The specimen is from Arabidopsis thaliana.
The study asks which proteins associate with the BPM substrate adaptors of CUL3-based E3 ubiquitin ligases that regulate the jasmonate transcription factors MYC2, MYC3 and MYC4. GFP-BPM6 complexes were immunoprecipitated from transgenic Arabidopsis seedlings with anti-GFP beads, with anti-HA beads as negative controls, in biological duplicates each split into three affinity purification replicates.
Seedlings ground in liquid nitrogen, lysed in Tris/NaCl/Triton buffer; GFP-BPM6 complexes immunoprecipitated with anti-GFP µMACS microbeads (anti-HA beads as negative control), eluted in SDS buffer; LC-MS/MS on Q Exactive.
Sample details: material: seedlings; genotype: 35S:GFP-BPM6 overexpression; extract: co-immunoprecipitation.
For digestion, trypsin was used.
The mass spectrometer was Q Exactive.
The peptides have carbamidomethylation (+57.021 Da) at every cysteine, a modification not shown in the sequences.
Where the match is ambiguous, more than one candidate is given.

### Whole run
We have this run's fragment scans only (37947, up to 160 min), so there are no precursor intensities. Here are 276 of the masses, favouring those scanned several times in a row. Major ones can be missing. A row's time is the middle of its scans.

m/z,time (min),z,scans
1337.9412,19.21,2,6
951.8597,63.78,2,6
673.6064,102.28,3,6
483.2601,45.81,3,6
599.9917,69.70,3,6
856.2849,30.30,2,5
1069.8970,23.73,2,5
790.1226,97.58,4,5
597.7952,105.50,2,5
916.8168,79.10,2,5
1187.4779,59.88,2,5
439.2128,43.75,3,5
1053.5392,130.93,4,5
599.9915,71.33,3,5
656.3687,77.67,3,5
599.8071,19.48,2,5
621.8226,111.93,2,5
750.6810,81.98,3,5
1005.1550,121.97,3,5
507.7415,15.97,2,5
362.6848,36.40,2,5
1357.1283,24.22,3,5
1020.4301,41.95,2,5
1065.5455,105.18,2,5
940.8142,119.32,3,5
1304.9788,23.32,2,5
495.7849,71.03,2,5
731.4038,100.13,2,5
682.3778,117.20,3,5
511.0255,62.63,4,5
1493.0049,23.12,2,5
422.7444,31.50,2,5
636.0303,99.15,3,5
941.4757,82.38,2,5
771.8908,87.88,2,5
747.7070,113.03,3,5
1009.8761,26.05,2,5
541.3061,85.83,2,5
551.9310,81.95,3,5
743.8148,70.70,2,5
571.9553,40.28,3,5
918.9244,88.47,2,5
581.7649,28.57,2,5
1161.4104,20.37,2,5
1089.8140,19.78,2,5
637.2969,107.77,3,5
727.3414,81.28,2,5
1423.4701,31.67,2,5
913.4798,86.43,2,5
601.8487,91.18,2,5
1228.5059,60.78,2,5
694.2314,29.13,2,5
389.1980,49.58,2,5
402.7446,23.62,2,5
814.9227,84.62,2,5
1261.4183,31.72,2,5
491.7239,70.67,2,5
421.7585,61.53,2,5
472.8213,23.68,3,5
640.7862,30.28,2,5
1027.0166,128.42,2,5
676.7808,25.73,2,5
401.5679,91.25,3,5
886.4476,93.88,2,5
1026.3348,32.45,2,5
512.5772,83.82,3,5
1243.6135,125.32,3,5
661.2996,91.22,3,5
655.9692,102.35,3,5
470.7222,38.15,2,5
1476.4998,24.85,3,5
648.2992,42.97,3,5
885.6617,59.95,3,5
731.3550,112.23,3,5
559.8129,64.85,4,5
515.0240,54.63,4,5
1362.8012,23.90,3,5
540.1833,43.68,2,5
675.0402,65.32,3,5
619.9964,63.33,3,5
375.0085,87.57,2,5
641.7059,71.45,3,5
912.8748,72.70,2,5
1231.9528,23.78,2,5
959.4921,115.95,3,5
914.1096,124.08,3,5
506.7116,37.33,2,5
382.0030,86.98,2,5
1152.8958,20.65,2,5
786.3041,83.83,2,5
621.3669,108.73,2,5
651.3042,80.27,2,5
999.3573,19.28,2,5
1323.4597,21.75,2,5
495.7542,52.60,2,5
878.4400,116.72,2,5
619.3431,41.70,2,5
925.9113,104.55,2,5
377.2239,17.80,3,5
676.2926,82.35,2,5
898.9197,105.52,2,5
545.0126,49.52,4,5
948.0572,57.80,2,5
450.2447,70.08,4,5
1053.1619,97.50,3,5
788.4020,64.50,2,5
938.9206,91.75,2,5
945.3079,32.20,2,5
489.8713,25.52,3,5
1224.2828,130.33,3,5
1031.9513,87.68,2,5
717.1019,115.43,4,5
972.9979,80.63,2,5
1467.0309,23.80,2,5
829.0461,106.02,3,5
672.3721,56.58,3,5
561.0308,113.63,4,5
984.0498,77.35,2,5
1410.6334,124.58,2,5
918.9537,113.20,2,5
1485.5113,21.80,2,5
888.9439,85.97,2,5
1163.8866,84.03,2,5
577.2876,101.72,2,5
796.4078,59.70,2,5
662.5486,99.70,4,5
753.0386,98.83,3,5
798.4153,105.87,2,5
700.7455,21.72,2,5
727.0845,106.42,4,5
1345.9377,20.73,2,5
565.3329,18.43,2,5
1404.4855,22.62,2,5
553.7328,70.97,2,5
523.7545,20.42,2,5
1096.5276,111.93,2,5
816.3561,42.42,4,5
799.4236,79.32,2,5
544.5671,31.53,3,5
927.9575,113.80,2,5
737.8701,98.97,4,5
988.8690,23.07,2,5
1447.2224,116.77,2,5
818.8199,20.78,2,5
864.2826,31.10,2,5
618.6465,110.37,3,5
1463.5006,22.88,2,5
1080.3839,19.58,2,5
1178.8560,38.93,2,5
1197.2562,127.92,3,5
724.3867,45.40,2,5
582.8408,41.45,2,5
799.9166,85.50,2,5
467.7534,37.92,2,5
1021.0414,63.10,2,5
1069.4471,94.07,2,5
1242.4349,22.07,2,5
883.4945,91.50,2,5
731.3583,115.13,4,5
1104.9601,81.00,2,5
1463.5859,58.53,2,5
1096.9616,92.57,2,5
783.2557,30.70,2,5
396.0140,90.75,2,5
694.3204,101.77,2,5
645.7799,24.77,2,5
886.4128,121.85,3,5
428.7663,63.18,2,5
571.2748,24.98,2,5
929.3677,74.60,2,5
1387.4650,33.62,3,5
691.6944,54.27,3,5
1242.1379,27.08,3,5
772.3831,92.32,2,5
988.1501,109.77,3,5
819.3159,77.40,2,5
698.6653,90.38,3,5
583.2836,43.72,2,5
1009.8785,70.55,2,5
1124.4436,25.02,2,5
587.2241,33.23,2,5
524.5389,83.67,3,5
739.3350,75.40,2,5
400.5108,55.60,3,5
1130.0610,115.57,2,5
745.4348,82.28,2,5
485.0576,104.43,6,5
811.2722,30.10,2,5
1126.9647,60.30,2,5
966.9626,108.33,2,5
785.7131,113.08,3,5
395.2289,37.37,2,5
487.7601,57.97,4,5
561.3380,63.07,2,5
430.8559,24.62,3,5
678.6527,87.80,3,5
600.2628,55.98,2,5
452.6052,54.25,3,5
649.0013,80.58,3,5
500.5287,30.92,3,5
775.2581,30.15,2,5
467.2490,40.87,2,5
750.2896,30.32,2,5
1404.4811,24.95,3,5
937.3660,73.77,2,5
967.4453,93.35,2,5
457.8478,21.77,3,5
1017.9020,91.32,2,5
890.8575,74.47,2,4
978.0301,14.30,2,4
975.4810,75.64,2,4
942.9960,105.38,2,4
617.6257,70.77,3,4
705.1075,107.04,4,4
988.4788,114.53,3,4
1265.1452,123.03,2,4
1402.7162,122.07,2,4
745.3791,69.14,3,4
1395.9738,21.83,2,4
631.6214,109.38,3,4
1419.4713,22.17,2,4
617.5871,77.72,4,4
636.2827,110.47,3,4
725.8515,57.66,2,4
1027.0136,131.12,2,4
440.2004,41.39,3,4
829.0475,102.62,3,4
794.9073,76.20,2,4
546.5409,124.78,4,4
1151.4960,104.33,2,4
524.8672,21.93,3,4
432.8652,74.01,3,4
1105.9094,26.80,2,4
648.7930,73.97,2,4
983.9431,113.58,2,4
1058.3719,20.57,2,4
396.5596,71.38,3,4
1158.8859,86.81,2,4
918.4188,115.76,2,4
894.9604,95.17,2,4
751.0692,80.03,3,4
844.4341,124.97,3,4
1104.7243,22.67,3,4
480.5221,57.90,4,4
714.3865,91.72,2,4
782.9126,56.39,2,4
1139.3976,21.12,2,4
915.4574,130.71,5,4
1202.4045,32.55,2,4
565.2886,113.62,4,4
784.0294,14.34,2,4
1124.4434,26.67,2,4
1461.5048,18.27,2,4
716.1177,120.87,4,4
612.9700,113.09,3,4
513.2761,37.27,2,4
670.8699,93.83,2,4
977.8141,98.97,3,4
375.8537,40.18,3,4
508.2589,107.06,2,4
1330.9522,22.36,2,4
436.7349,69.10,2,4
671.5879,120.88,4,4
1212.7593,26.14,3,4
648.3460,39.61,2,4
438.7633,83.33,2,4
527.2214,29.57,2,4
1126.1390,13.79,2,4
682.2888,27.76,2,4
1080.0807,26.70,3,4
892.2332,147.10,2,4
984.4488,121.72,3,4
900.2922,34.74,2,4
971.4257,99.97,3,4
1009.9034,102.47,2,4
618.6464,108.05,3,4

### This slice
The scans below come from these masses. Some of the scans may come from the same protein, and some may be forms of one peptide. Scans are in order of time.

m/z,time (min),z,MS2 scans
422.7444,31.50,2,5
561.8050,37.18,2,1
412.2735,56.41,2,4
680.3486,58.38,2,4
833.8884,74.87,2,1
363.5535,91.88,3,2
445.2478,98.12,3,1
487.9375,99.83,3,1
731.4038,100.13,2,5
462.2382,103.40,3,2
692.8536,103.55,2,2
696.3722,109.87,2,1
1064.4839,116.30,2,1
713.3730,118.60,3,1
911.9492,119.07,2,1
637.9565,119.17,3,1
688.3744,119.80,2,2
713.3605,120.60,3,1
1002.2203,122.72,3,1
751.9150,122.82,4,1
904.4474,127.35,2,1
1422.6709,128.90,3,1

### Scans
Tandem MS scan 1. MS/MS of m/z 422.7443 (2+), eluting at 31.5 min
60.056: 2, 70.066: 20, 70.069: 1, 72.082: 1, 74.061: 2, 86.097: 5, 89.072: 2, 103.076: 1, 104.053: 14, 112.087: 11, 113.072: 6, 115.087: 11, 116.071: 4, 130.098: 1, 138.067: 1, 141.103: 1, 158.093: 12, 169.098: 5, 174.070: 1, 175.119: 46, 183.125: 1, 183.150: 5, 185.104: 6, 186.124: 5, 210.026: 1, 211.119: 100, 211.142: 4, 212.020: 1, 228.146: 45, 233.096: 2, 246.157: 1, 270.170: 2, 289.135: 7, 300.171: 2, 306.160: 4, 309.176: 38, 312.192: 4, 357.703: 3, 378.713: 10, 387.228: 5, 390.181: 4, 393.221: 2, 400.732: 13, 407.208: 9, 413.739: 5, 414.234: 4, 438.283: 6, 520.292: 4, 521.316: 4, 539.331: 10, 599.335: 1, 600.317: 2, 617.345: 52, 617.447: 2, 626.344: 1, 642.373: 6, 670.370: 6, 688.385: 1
Peptide call: ARPLTMR
Match confidence: very high, 99%
Competing matches: n/a
Matched peaks: b2-NH3 at 211.119, y5 at 617.345, y1 at 175.119, b2 at 228.146, y5 2+ at 309.176, Imm-P at 70.066, Imm-M at 104.053, y1-NH3 at 158.093, Imm-R-NH3 at 112.087, y6-NH3 2+ at 378.713, b5 at 539.331, y3 at 407.208, y2-NH3 at 289.135, a6 at 642.373, b6 at 670.370, b4 at 438.283, prec-H2O 2+ at 413.739, y6 2+ at 387.228, Imm-L/I at 86.097, y3-NH3 at 390.181, y4 at 520.292, prec-NH3 2+ at 414.234, y2 at 306.160, b5-H2O at 521.316, int. PLT at 312.192, int. TM at 233.096, y5-H2O 2+ at 300.171, y5-NH3 at 600.317, Imm-T at 74.061, b5 2+ at 270.170, y5-H2O at 599.335

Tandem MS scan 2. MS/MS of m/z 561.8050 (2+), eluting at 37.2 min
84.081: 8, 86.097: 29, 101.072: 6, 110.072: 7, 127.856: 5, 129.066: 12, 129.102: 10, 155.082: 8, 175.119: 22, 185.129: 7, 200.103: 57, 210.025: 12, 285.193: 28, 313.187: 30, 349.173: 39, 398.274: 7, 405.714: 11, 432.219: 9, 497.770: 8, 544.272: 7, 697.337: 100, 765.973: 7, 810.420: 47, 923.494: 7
Peptide call: GAALLHQEGAR
Match confidence: very high, 99%
Competing matches: n/a
Matched peaks: y6 at 697.337, b3 at 200.103, y7 at 810.420, y6 2+ at 349.173, b4 at 313.187, Imm-L/I at 86.097, a4 at 285.193, y1 at 175.119, b2 at 129.066, y7 2+ at 405.714, y4 at 432.219, y9 2+ at 497.770, y8 at 923.494, int. AL at 185.129, Imm-H at 110.072, a2 at 101.072

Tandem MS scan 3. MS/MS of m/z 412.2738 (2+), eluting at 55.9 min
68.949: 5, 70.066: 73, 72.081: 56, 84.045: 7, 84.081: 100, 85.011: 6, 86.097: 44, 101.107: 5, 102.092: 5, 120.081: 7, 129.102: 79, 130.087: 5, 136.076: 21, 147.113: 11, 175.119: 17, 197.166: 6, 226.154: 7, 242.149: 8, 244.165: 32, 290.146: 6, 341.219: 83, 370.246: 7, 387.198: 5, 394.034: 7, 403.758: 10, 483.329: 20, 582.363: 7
Peptide call: KLQIPPK
Match confidence: very high, 98%
Competing matches: n/a
Matched peaks: Imm-K-NH3 at 84.081, y3 at 341.219, y1-H2O at 129.102, Imm-P at 70.066, Imm-L/I at 86.097, y2 at 244.165, b4 at 483.329, y1 at 147.113, prec-NH3 2+ at 403.758, int. LQ at 242.149, y5 at 582.363, Imm-Q-NH3 at 84.045, y2-H2O at 226.154, b3 at 370.246, a1 at 101.107, y1-NH3 at 130.087

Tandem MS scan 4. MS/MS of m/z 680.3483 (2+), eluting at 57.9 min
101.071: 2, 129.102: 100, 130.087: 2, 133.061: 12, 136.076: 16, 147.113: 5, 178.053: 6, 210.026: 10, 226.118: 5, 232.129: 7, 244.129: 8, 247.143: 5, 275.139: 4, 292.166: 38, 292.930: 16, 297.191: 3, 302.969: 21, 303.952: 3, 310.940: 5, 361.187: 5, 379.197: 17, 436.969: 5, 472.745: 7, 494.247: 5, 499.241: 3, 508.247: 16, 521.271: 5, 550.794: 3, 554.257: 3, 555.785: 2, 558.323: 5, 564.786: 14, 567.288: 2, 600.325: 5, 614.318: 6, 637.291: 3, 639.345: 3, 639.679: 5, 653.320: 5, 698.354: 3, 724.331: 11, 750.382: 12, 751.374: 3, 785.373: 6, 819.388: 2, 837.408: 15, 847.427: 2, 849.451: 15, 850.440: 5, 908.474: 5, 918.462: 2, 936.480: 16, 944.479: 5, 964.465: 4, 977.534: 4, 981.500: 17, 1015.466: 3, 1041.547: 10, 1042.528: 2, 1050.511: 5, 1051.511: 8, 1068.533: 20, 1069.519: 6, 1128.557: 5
Peptide call: YKSPVSSHELVN
Match confidence: very high, 99%
Competing matches: n/a
Matched peaks: b2 at 292.166, y10 at 1068.533, y9 at 981.500, b3 at 379.197, b9 2+ at 508.247, Imm-Y at 136.076, b10 2+ at 564.786, y1 at 133.061, y10-NH3 at 1051.511, y2 at 232.129, b11 2+ at 614.318, y7 at 785.373, b10 at 1128.557, b3-H2O at 361.187, y10-H2O at 1050.511, y9-NH3 at 964.465, b2-NH3 at 275.139, y6 at 698.354, int. PVSSHE at 637.291, b9-H2O 2+ at 499.241, b9 at 1015.466, b10-H2O 2+ at 555.785

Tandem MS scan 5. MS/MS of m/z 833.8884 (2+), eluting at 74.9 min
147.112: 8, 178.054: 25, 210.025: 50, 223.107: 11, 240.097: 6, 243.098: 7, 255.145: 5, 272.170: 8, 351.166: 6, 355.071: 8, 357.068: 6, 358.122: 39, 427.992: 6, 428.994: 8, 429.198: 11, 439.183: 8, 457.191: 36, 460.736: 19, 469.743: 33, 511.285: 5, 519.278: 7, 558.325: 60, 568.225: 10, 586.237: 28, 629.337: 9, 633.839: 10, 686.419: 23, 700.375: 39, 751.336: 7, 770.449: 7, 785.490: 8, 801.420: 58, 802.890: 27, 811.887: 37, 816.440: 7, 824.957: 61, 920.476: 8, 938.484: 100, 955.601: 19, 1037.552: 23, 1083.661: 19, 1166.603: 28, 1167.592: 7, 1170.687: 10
Peptide call: unknown

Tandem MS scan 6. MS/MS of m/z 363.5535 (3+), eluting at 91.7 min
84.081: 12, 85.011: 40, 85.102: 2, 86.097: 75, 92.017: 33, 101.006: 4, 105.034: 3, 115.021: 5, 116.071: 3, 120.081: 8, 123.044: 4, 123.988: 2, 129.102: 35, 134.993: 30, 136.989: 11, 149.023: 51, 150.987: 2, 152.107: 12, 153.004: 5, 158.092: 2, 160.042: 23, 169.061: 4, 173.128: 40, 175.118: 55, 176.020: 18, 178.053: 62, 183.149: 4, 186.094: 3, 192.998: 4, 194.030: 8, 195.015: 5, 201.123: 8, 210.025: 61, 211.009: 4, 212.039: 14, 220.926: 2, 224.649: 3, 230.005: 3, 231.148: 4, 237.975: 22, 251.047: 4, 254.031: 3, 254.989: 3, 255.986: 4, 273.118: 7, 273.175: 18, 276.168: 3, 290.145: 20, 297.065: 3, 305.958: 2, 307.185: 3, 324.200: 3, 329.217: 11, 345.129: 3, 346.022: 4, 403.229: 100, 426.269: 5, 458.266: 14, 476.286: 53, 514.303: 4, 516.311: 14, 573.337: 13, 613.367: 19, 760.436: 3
Peptide call: SIKFPILDR
Match confidence: very high, 99%
Competing matches: n/a
Matched peaks: y3 at 403.229, Imm-L/I at 86.097, y1 at 175.118, b4 at 476.286, a2 at 173.128, y2 at 290.145, y5 at 613.367, y4 at 516.311, b5 at 573.337, Imm-K-NH3 at 84.081, b3 at 329.217, Imm-F at 120.081, b2 at 201.123, y2-NH3 at 273.118, y5 2+ at 307.185, y6 at 760.436, int. KF at 276.168, y1-NH3 at 158.092

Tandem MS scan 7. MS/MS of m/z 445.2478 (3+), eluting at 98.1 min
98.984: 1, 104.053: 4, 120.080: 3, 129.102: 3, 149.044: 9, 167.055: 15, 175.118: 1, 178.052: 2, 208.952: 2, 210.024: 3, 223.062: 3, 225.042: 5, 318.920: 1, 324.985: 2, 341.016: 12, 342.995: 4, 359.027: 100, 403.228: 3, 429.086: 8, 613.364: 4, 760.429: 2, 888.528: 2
Relative to scan 6, the neutral mass is about 245.08 Da heavier. Recurring here: scan 6's y1, y3, y5 and y6.
Peptide call: MNSIKFPILDR
Match confidence: high, 90%
Competing matches: n/a
Matched peaks: y5 at 613.364, Imm-M at 104.053, y3 at 403.228, Imm-F at 120.080, y6 at 760.429, y7 at 888.528, y1 at 175.118

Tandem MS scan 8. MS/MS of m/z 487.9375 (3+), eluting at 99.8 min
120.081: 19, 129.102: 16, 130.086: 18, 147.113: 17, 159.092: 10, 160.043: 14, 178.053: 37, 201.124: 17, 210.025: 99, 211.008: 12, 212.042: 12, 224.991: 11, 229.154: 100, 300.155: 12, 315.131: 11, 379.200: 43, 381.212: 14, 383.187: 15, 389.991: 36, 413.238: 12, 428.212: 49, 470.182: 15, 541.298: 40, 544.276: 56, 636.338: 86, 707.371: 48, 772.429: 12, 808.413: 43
Peptide call: QADLILTAGTVTMK
Match confidence: very high, 99%
Competing matches: n/a
Matched peaks: y6 at 636.338, b4 at 428.212, y7 at 707.371, y8 at 808.413, y3 at 379.200, b5 at 541.298, y1-NH3 at 130.086, y1 at 147.113, int. TV at 201.124, y1-H2O at 129.102, int. ADLI at 413.238, int. ADL at 300.155, b3 at 315.131

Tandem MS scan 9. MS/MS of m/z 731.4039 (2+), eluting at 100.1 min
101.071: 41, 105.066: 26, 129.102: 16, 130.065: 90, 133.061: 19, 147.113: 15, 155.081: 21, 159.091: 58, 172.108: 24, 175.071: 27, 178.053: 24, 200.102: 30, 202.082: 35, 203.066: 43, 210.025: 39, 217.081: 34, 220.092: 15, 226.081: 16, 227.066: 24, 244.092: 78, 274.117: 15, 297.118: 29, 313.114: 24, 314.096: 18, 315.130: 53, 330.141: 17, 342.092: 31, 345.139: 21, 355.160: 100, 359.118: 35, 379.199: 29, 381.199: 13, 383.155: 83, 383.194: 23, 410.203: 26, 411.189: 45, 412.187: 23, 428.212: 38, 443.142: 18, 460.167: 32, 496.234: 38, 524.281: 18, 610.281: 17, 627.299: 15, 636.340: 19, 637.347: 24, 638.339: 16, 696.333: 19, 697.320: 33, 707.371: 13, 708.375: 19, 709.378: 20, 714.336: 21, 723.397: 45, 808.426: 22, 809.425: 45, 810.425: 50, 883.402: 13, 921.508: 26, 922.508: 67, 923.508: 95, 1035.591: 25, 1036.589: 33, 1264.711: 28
Same neutral mass as scan 8, at another charge and at about the same time. Recurring here: that scan's b3, b4, y1, y3, y6, y7 and y8.
Peptide call: QADLILTAGTVTMK
Match confidence: very high, 99%
Competing matches: n/a
Matched peaks: b3 at 315.130, b8-NH3 at 809.425, b4-NH3 at 411.189, a1 at 101.071, b4 at 428.212, b2 at 200.102, y3 at 379.199, b3-H2O at 297.118, y9 at 921.508, b4-H2O at 410.203, b6-NH3 at 637.347, a2 at 172.108, y8 at 808.426, y6 at 636.340, b5-NH3 at 524.281, y1-H2O at 129.102, y1 at 147.113, y7 at 707.371

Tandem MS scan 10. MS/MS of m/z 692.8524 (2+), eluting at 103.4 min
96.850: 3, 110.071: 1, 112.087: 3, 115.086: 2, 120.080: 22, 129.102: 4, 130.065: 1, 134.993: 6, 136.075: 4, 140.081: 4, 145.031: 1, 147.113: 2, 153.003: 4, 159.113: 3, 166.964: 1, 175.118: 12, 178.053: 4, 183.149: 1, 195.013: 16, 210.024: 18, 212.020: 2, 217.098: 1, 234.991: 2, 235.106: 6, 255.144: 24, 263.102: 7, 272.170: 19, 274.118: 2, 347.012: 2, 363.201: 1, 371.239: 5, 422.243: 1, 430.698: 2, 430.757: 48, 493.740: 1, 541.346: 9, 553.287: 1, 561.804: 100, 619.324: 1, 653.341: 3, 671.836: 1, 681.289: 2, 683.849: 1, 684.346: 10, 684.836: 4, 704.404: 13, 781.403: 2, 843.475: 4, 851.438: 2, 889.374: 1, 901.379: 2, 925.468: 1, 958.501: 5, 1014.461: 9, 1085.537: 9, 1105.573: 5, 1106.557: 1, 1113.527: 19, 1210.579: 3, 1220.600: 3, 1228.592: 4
Peptide call: FDFDRYGLVPR
Match confidence: very high, 99%
Competing matches: n/a
Matched peaks: y9 2+ at 561.804, y7 2+ at 430.757, y2-NH3 at 255.144, Imm-F at 120.080, b9 at 1113.527, y2 at 272.170, y6 at 704.404, y1 at 175.118, prec-NH3 2+ at 684.346, y5 at 541.346, a9 at 1085.537, b8 at 1014.461, b2 at 263.102, a2 at 235.106, y8-NH3 at 958.501, y9-NH3 at 1105.573, y3 at 371.239, y7-NH3 at 843.475, Imm-Y at 136.075, Imm-R-NH3 at 112.087, y10-NH3 at 1220.600, b10 at 1210.579, b5 at 681.289, b7 at 901.379, y10 2+ at 619.324, prec-H2O 2+ at 683.849, y7-NH3 2+ at 422.243, y9-NH3 2+ at 553.287

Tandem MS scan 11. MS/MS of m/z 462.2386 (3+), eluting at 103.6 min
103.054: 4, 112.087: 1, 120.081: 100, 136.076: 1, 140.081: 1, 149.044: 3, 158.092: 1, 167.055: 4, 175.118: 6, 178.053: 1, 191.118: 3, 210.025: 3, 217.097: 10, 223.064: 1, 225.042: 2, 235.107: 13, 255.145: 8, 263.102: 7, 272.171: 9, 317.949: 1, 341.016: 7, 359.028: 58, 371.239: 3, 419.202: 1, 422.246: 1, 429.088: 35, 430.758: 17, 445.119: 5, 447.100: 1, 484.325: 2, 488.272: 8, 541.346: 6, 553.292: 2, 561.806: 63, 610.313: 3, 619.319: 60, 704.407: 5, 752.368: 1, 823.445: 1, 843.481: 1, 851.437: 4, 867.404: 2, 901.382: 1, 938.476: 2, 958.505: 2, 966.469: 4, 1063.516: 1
Same neutral mass as scan 10, at another charge and at about the same time. Recurring here: scan 10's y1, y2, y3, y5, y6, y7 2+, y9 2+ and y10 2+.
Peptide call: FDFDRYGLVPR
Match confidence: very high, 99%
Competing matches: n/a
Matched peaks: Imm-F at 120.081, y9 2+ at 561.806, y10 2+ at 619.319, y7 2+ at 430.758, a2 at 235.107, y2 at 272.171, y2-NH3 at 255.145, y8 2+ at 488.272, b2 at 263.102, y5 at 541.346, y1 at 175.118, y6 at 704.407, y3 at 371.239, y10-H2O 2+ at 610.313, y8-NH3 at 958.505, y4 at 484.325, y9-NH3 2+ at 553.292, y7-NH3 at 843.481, Imm-R-NH3 at 112.087, y7-NH3 2+ at 422.246, b7 at 901.382, Imm-Y at 136.076, int. FDR at 419.202, y1-NH3 at 158.092

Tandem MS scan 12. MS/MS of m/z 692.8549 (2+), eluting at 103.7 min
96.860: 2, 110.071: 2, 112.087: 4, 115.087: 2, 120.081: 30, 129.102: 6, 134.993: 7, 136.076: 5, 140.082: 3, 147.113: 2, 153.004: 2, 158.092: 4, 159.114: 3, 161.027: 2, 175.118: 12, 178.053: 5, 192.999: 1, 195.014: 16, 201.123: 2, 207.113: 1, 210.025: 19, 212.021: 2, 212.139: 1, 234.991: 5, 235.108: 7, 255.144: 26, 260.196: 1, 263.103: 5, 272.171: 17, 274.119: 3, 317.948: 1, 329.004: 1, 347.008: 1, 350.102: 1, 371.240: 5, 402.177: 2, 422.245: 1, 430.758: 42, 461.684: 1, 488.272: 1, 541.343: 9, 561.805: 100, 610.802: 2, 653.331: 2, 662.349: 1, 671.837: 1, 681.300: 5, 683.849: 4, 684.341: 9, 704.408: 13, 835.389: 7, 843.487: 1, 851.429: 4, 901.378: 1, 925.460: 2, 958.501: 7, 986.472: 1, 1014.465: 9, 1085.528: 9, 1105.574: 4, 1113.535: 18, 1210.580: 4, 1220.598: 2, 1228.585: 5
Same neutral mass as scan 11, in a different charge state and at about the same time. The peaks in common include scan 11's y1, y2, y3, y5, y6, y7 2+, y8 2+ and y9 2+.
Peptide call: FDFDRYGLVPR
Match confidence: very high, 99%
Competing matches: n/a
Matched peaks: y9 2+ at 561.805, y7 2+ at 430.758, Imm-F at 120.081, y2-NH3 at 255.144, b9 at 1113.535, y2 at 272.171, y6 at 704.408, y1 at 175.118, prec-NH3 2+ at 684.341, b8 at 1014.465, y5 at 541.343, a2 at 235.108, y8-NH3 at 958.501, Imm-Y at 136.076, b2 at 263.103, y3 at 371.240, b5 at 681.300, b10 at 1210.580, y9-NH3 at 1105.574, prec-H2O 2+ at 683.849, Imm-R-NH3 at 112.087, y1-NH3 at 158.092, y10-NH3 at 1220.598, y10-NH3 2+ at 610.802, y7-NH3 at 843.487, b7 at 901.378, a8 at 986.472, y8 2+ at 488.272, y7-NH3 2+ at 422.245

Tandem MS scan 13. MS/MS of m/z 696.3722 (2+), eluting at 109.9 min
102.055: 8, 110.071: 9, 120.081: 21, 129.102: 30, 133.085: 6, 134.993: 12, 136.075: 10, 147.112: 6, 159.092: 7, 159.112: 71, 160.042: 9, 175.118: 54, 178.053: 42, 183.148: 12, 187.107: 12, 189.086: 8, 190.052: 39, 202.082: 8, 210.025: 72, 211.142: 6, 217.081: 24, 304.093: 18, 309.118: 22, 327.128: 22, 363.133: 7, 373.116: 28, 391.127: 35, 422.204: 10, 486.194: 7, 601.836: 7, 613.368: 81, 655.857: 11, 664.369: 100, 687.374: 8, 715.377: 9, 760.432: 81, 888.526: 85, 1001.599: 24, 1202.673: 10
Compared with scan 7, this peptide measures about 58.01 Da heavier. Shared peaks include that scan's y1, y5, y6 and y7.
Peptide call: (ac)-M(ox)NSIKFPILDR
Match confidence: very high, 99%
Competing matches: n/a
Matched peaks: prec-CH4SO 2+ at 664.369, y7 at 888.526, y5 at 613.368, y6 at 760.432, y1 at 175.118, b1 at 190.052, b3 at 391.127, b3-H2O at 373.116, y8 at 1001.599, b3-CH4SO at 327.128, Imm-F at 120.081, b2 at 304.093, int. PI-CO at 183.148, y10 at 1202.673, b6-CH4SO at 715.377, int. NS at 202.082, b4-H2O at 486.194, a3 at 363.133, int. PI at 211.142

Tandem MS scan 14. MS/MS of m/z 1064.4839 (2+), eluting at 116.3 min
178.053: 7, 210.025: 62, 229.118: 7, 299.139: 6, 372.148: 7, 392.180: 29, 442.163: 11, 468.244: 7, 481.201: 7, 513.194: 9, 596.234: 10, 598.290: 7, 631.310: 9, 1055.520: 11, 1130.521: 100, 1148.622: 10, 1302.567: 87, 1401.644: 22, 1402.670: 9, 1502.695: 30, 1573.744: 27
Peptide call: IDYYATVGDPLCEYSYAK
Match confidence: very high, 99%
Competing matches: n/a
Matched peaks: y9 at 1130.521, y11 at 1302.567, y13 at 1502.695, b3 at 392.180, y14 at 1573.744, y12 at 1401.644, int. DYY at 442.163, y5 at 631.310, b2 at 229.118, y4 at 468.244

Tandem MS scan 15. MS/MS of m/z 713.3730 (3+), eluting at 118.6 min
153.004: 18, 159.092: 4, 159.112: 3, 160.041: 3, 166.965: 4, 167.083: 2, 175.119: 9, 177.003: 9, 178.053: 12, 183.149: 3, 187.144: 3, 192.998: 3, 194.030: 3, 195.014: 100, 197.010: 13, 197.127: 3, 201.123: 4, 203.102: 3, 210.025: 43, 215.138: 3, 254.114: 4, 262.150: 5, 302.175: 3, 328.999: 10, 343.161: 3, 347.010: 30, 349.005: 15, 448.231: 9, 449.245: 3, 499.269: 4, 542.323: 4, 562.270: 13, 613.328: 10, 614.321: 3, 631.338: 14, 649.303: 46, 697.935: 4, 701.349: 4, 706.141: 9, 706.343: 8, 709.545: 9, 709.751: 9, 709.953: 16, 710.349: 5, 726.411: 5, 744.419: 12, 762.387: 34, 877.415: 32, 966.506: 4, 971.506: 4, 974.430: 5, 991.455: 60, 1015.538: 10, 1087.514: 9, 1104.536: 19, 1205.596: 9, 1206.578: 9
Peptide call: TTKNSVISTTLNDLSNWSR via the M+1 peak
Match confidence: very high, 99%
Competing matches: n/a
Matched peaks: y8 at 991.455, y5 at 649.303, y6 at 762.387, y7 at 877.415, y9 at 1104.536, b6 at 631.338, y4 at 562.270, b7 at 744.419, b6-H2O at 613.328, b10-H2O at 1015.538, y1 at 175.119, y10 at 1205.596, y9-NH3 at 1087.514, y3 at 448.231, b7-H2O at 726.411, y2 at 262.150, y8-NH3 at 974.430, Imm-W at 159.092, int. IS at 201.123, b2 at 203.102, int. TL at 215.138, int. TL-CO at 187.144, int. LND at 343.161, int. TL-H2O at 197.127

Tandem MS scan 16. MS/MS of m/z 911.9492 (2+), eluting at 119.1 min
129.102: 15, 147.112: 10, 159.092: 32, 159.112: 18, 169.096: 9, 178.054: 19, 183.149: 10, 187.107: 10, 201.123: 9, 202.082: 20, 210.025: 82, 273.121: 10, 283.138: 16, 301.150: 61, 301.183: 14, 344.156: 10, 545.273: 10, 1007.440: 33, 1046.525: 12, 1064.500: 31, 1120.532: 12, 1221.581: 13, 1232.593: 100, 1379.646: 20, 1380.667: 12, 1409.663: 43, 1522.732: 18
Peptide call: NSVISTTLNDLSNW(ox)SR
Match confidence: very low, 35%
Competing matches: n/a
Matched peaks: b3 at 301.150, y12 at 1409.663, y8 at 1007.440, Imm-W at 159.092, b2 at 202.082, y13 at 1522.732, b3-H2O at 283.138, y10 at 1221.581, y9 at 1120.532

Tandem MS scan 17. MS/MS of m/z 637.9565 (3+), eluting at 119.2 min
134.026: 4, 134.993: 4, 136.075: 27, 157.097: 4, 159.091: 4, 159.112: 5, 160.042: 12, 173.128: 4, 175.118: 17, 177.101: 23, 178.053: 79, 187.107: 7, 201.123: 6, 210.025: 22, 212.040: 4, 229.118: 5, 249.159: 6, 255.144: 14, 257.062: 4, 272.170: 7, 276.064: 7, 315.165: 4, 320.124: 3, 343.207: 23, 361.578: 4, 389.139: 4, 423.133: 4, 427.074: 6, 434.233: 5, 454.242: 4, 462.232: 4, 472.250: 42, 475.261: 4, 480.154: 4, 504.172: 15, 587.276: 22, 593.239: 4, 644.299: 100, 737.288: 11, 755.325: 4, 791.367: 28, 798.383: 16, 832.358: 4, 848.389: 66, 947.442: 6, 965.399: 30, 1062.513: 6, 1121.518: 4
Peptide call: SGLGFCDLDVGFGDEAPR
Match confidence: very high, 99%
Competing matches: n/a
Matched peaks: y6 at 644.299, y8 at 848.389, y4 at 472.250, b9 at 965.399, y7 at 791.367, y3 at 343.207, y5 at 587.276, y1 at 175.118, int. CDLD at 504.172, y2-NH3 at 255.144, b7 at 737.288, int. CD at 276.064, y2 at 272.170, int. DL-CO at 201.123, int. DL at 229.118, b5 at 462.232, int. GFCD at 480.154, int. FCD at 423.133, y4-H2O at 454.242, b4 at 315.165, b8-H2O at 832.358, int. VG at 157.097, int. FGD at 320.124

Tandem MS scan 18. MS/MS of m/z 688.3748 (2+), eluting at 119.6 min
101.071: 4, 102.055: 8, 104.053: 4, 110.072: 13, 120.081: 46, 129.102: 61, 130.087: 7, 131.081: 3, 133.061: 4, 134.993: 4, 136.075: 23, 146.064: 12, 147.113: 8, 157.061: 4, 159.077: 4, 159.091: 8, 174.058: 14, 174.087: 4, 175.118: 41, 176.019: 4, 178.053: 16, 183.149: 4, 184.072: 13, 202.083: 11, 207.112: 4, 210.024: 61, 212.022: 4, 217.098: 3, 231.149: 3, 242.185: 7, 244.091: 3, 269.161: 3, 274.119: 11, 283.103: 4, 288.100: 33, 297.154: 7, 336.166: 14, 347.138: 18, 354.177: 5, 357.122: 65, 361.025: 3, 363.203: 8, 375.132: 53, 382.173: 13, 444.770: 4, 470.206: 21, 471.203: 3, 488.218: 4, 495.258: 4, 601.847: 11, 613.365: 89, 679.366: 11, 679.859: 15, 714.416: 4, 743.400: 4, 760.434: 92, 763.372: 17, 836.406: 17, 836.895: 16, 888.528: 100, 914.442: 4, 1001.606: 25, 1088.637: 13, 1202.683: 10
Against scan 13, the neutral mass is about 15.99 Da lighter. The peaks in common include scan 13's y1, y5, y6, y7, y8 and y10. Shifted by that mass: scan 13's b1 to 174.058, b2 to 288.100, b3 to 375.132.
Peptide call: (ac)-MNSIKFPILDR
Match confidence: very high, 99%
Competing matches: n/a
Matched peaks: y7 at 888.528, y6 at 760.434, y5 at 613.365, b3-H2O at 357.122, b3 at 375.132, Imm-F at 120.081, y1 at 175.118, b2 at 288.100, y8 at 1001.606, b4-H2O at 470.206, a3 at 347.138, b6 at 763.372, prec-NH3 2+ at 679.859, b1 at 174.058, int. NS-H2O at 184.072, y9 at 1088.637, a1 at 146.064, y10 2+ at 601.847, int. NS at 202.083, prec-H2O 2+ at 679.366, y10 at 1202.683, int. IK at 242.185, int. NS-CO at 174.087, y7 2+ at 444.770, b4 at 488.218, y6-NH3 at 743.400, Imm-M at 104.053

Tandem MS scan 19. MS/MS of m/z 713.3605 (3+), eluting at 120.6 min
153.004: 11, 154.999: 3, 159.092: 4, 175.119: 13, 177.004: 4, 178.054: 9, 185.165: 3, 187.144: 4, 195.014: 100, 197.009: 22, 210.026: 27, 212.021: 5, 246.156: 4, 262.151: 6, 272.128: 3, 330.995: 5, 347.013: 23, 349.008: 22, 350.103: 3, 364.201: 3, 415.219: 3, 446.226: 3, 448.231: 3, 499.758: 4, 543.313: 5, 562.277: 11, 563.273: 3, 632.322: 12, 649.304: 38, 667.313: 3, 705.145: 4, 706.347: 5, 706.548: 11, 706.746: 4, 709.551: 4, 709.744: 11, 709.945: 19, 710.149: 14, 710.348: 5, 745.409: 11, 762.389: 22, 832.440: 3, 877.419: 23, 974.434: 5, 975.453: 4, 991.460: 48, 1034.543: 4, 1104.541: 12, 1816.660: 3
Peptide call: TTKN(deam)SVISTTLNDLSNWSR
Match confidence: high, 90%
Competing matches: n/a
Matched peaks: y8 at 991.460, y5 at 649.304, y7 at 877.419, y6 at 762.389, y1 at 175.119, y9 at 1104.541, b6 at 632.322, y4 at 562.277, b7 at 745.409, y2 at 262.151, y8-NH3 at 974.434, Imm-W at 159.092, b10 at 1034.543, b8 at 832.440, y3 at 448.231, int. N(deam)SVI at 415.219, b7-H2O 2+ at 364.201, b4 at 446.226

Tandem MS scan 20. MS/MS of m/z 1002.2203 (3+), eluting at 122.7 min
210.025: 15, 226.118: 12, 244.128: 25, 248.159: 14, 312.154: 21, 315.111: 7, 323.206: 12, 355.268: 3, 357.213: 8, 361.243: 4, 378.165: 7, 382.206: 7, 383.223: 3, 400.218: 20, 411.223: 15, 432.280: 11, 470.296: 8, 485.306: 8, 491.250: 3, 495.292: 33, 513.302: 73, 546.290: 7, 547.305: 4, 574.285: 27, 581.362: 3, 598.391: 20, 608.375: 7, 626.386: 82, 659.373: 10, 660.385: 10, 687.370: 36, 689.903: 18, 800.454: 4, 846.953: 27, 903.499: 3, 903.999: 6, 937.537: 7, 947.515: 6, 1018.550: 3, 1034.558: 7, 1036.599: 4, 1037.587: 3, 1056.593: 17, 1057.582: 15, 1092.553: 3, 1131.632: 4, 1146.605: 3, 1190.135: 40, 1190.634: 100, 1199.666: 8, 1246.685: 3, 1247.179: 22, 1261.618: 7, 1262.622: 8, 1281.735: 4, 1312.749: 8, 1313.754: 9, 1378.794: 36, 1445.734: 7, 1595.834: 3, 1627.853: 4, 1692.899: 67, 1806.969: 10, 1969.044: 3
Peptide call: GVDKLIPVDVYLPGCPPKPEAVIDAITK
Match confidence: very high, 99%
Competing matches: n/a
Matched peaks: y22 2+ isotope at 1190.634, b6 at 626.386, b5 at 513.302, y16 at 1692.899, y22 2+ at 1190.135, y13 at 1378.794, int. PVDVYL at 687.370, b5-H2O at 495.292, int. PVDVY at 574.285, y16 2+ at 846.953, a3 at 244.128, int. PVD at 312.154, b4 at 400.218, a6 at 598.391, y13 2+ at 689.903, y10 at 1056.593, int. PVDV at 411.223, y2 at 248.159, int. PPK at 323.206, y4 at 432.280, y6 at 660.385, b12 isotope at 1313.754, int. DKL at 357.213, b11 at 1199.666, b12 at 1312.749, a5 at 485.306, int. DKLI at 470.296, b6-H2O at 608.375, y19 2+ at 1034.558, int. DVY at 378.165, b9 at 937.537, int. PGC at 315.111, b4-H2O at 382.206, y17 2+ isotope at 903.999, y12 at 1281.735, y3 at 361.243, b10 at 1036.599, y5 at 547.305, y23 2+ at 1246.685, y15 at 1595.834, y17 2+ at 903.499, int. KLI at 355.268, int. DVYL at 491.250, y18 at 1969.044

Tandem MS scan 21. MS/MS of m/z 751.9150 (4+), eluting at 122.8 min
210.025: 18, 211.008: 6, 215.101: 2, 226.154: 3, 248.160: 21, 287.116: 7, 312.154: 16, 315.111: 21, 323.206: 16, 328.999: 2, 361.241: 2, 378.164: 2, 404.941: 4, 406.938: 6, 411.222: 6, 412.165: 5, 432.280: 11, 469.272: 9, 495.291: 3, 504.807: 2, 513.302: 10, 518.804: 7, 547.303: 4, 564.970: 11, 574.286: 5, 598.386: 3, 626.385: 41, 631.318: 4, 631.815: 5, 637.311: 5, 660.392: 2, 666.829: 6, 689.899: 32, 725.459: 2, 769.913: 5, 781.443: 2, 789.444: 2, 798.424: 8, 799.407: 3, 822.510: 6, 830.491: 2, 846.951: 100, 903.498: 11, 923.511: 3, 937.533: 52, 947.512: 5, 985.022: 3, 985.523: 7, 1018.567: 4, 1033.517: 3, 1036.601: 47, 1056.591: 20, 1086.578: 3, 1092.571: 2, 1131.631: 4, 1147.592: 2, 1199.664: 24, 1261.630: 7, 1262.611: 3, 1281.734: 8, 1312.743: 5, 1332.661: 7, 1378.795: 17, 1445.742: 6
Same neutral mass as scan 20, at another charge and at about the same time. Recurring here: that scan's y5, y6, y10, y12, y13, y13 2+, y16 2+ and y17 2+.
Peptide call: GVDKLIPVDVYLPGCPPKPEAVIDAITK
Match confidence: very high, 99%
Competing matches: n/a
Matched peaks: y16 2+ at 846.951, b9 at 937.533, b10 at 1036.601, b6 at 626.385, y13 2+ at 689.899, b11 at 1199.664, y2 at 248.160, int. PGC at 315.111, y10 at 1056.591, y13 at 1378.795, int. PVD at 312.154, int. PPK at 323.206, y4 at 432.280, y17 2+ at 903.498, y16 3+ at 564.970, b5 at 513.302, b9 2+ at 469.272, y12 at 1281.734, y15 2+ at 798.424, b10 2+ at 518.804, int. PVDV at 411.222, b8 at 822.510, b12 at 1312.743, int. PGCPPK at 637.311, int. PVDVY at 574.286, int. PGCP at 412.165, y14 2+ at 769.913, y5 at 547.303, b5-H2O at 495.291, int. PK at 226.154, a6 at 598.386, y18 2+ at 985.022, y6 at 660.392, y3 at 361.241, int. VD at 215.101, int. DVY at 378.164, y8 at 830.491

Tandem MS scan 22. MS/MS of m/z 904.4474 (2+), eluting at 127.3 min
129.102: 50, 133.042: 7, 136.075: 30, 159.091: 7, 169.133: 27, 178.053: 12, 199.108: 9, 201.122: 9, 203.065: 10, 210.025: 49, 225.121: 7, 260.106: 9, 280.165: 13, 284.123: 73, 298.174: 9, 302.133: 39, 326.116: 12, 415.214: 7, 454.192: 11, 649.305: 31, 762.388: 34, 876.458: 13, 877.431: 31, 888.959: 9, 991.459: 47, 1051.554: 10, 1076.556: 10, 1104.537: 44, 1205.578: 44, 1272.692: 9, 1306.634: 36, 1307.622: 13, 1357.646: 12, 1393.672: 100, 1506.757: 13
Against scan 19, this peptide measures about 330.18 Da lighter. Recurring here: that scan's y5, y6, y8 and y9.
Peptide call: N(deam)SVISTTLNDLSNWSR
Match confidence: high, 95%
Competing matches: n/a
Matched peaks: y12 at 1393.672, b3-H2O at 284.123, y8 at 991.459, y9 at 1104.537, y10 at 1205.578, b3 at 302.133, y11 at 1306.634, y6 at 762.388, y5 at 649.305, y13 at 1506.757, b2 at 203.065, int. IS at 201.122, b4 at 415.214, Imm-W at 159.091

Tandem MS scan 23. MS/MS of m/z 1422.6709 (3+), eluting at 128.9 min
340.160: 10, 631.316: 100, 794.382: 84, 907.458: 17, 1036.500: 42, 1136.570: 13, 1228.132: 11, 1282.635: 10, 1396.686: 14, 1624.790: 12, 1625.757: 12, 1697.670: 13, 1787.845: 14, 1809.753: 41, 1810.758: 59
Peptide call: LAYGPEPAGCFSGDCNIPGNATLLYDINFVEIYPGSNTR via the M+3 peak
Match confidence: low, 55%
Competing matches: n/a
Matched peaks: b6 at 631.316, y7 at 794.382, b17 isotope at 1810.758, y9 at 1036.500, b17 at 1809.753, y8 at 907.458, y15 at 1787.845, y12 at 1396.686, y14 at 1624.790, y11 at 1282.635, int. PGNA at 340.160

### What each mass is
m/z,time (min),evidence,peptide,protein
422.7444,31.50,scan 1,ARPLTMR,PNSL4
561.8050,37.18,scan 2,GAALLHQEGAR,PRS5 (or a close relative)
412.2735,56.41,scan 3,KLQIPPK,PNSL4
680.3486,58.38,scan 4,YKSPVSSHELVN,ndhK
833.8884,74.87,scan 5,unlabelled,-
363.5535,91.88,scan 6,SIKFPILDR,ndhK
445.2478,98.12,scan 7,MNSIKFPILDR,ndhK
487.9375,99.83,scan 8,QADLILTAGTVTMK,ndhK
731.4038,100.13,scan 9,QADLILTAGTVTMK,ndhK
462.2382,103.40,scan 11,FDFDRYGLVPR,ndhK
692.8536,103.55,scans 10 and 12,FDFDRYGLVPR,ndhK
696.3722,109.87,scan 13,(ac)-M(ox)NSIKFPILDR,ndhK
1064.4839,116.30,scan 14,IDYYATVGDPLCEYSYAK,PNSL4
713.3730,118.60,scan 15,TTKNSVISTTLNDLSNWSR via the M+1 peak,ndhK
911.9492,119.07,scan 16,NSVISTTLNDLSNW(ox)SR (only a guess),"ndhK, if the peptide is right"
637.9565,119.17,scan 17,SGLGFCDLDVGFGDEAPR,PNSL4
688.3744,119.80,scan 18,(ac)-MNSIKFPILDR,ndhK
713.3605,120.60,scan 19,TTKN(deam)SVISTTLNDLSNWSR,ndhK
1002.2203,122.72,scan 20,GVDKLIPVDVYLPGCPPKPEAVIDAITK,ndhK
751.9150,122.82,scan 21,GVDKLIPVDVYLPGCPPKPEAVIDAITK,ndhK
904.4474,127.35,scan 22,N(deam)SVISTTLNDLSNWSR,ndhK
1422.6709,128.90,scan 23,LAYGPEPAGCFSGDCNIPGNATLLYDINFVEIYPGSNTR via the M+3 peak (uncertain),"PNSL4, if the peptide is right"

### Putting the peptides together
- Scans 1, 3, 14 and 17: 4 peptides of Photosynthetic NDH subunit of lumenal location 4, chloroplastic (PNSL4, Q9SCY3). These scans cover residues 76-111, 136-142 and 172-178 of its 217 residues. Scan 23 may belong here too.
- Scans 4, 6, 7, 8, 9, 10, 11, 12, 13, 15, 18, 19, 20, 21 and 22: 8 peptides of NAD(P)H-quinone oxidoreductase subunit K, chloroplastic (ndhK, P56756). These scans cover residues 1-30, 56-66, 71-84, 125-152 and 214-225 of its 225 residues. Scan 16 may belong here too.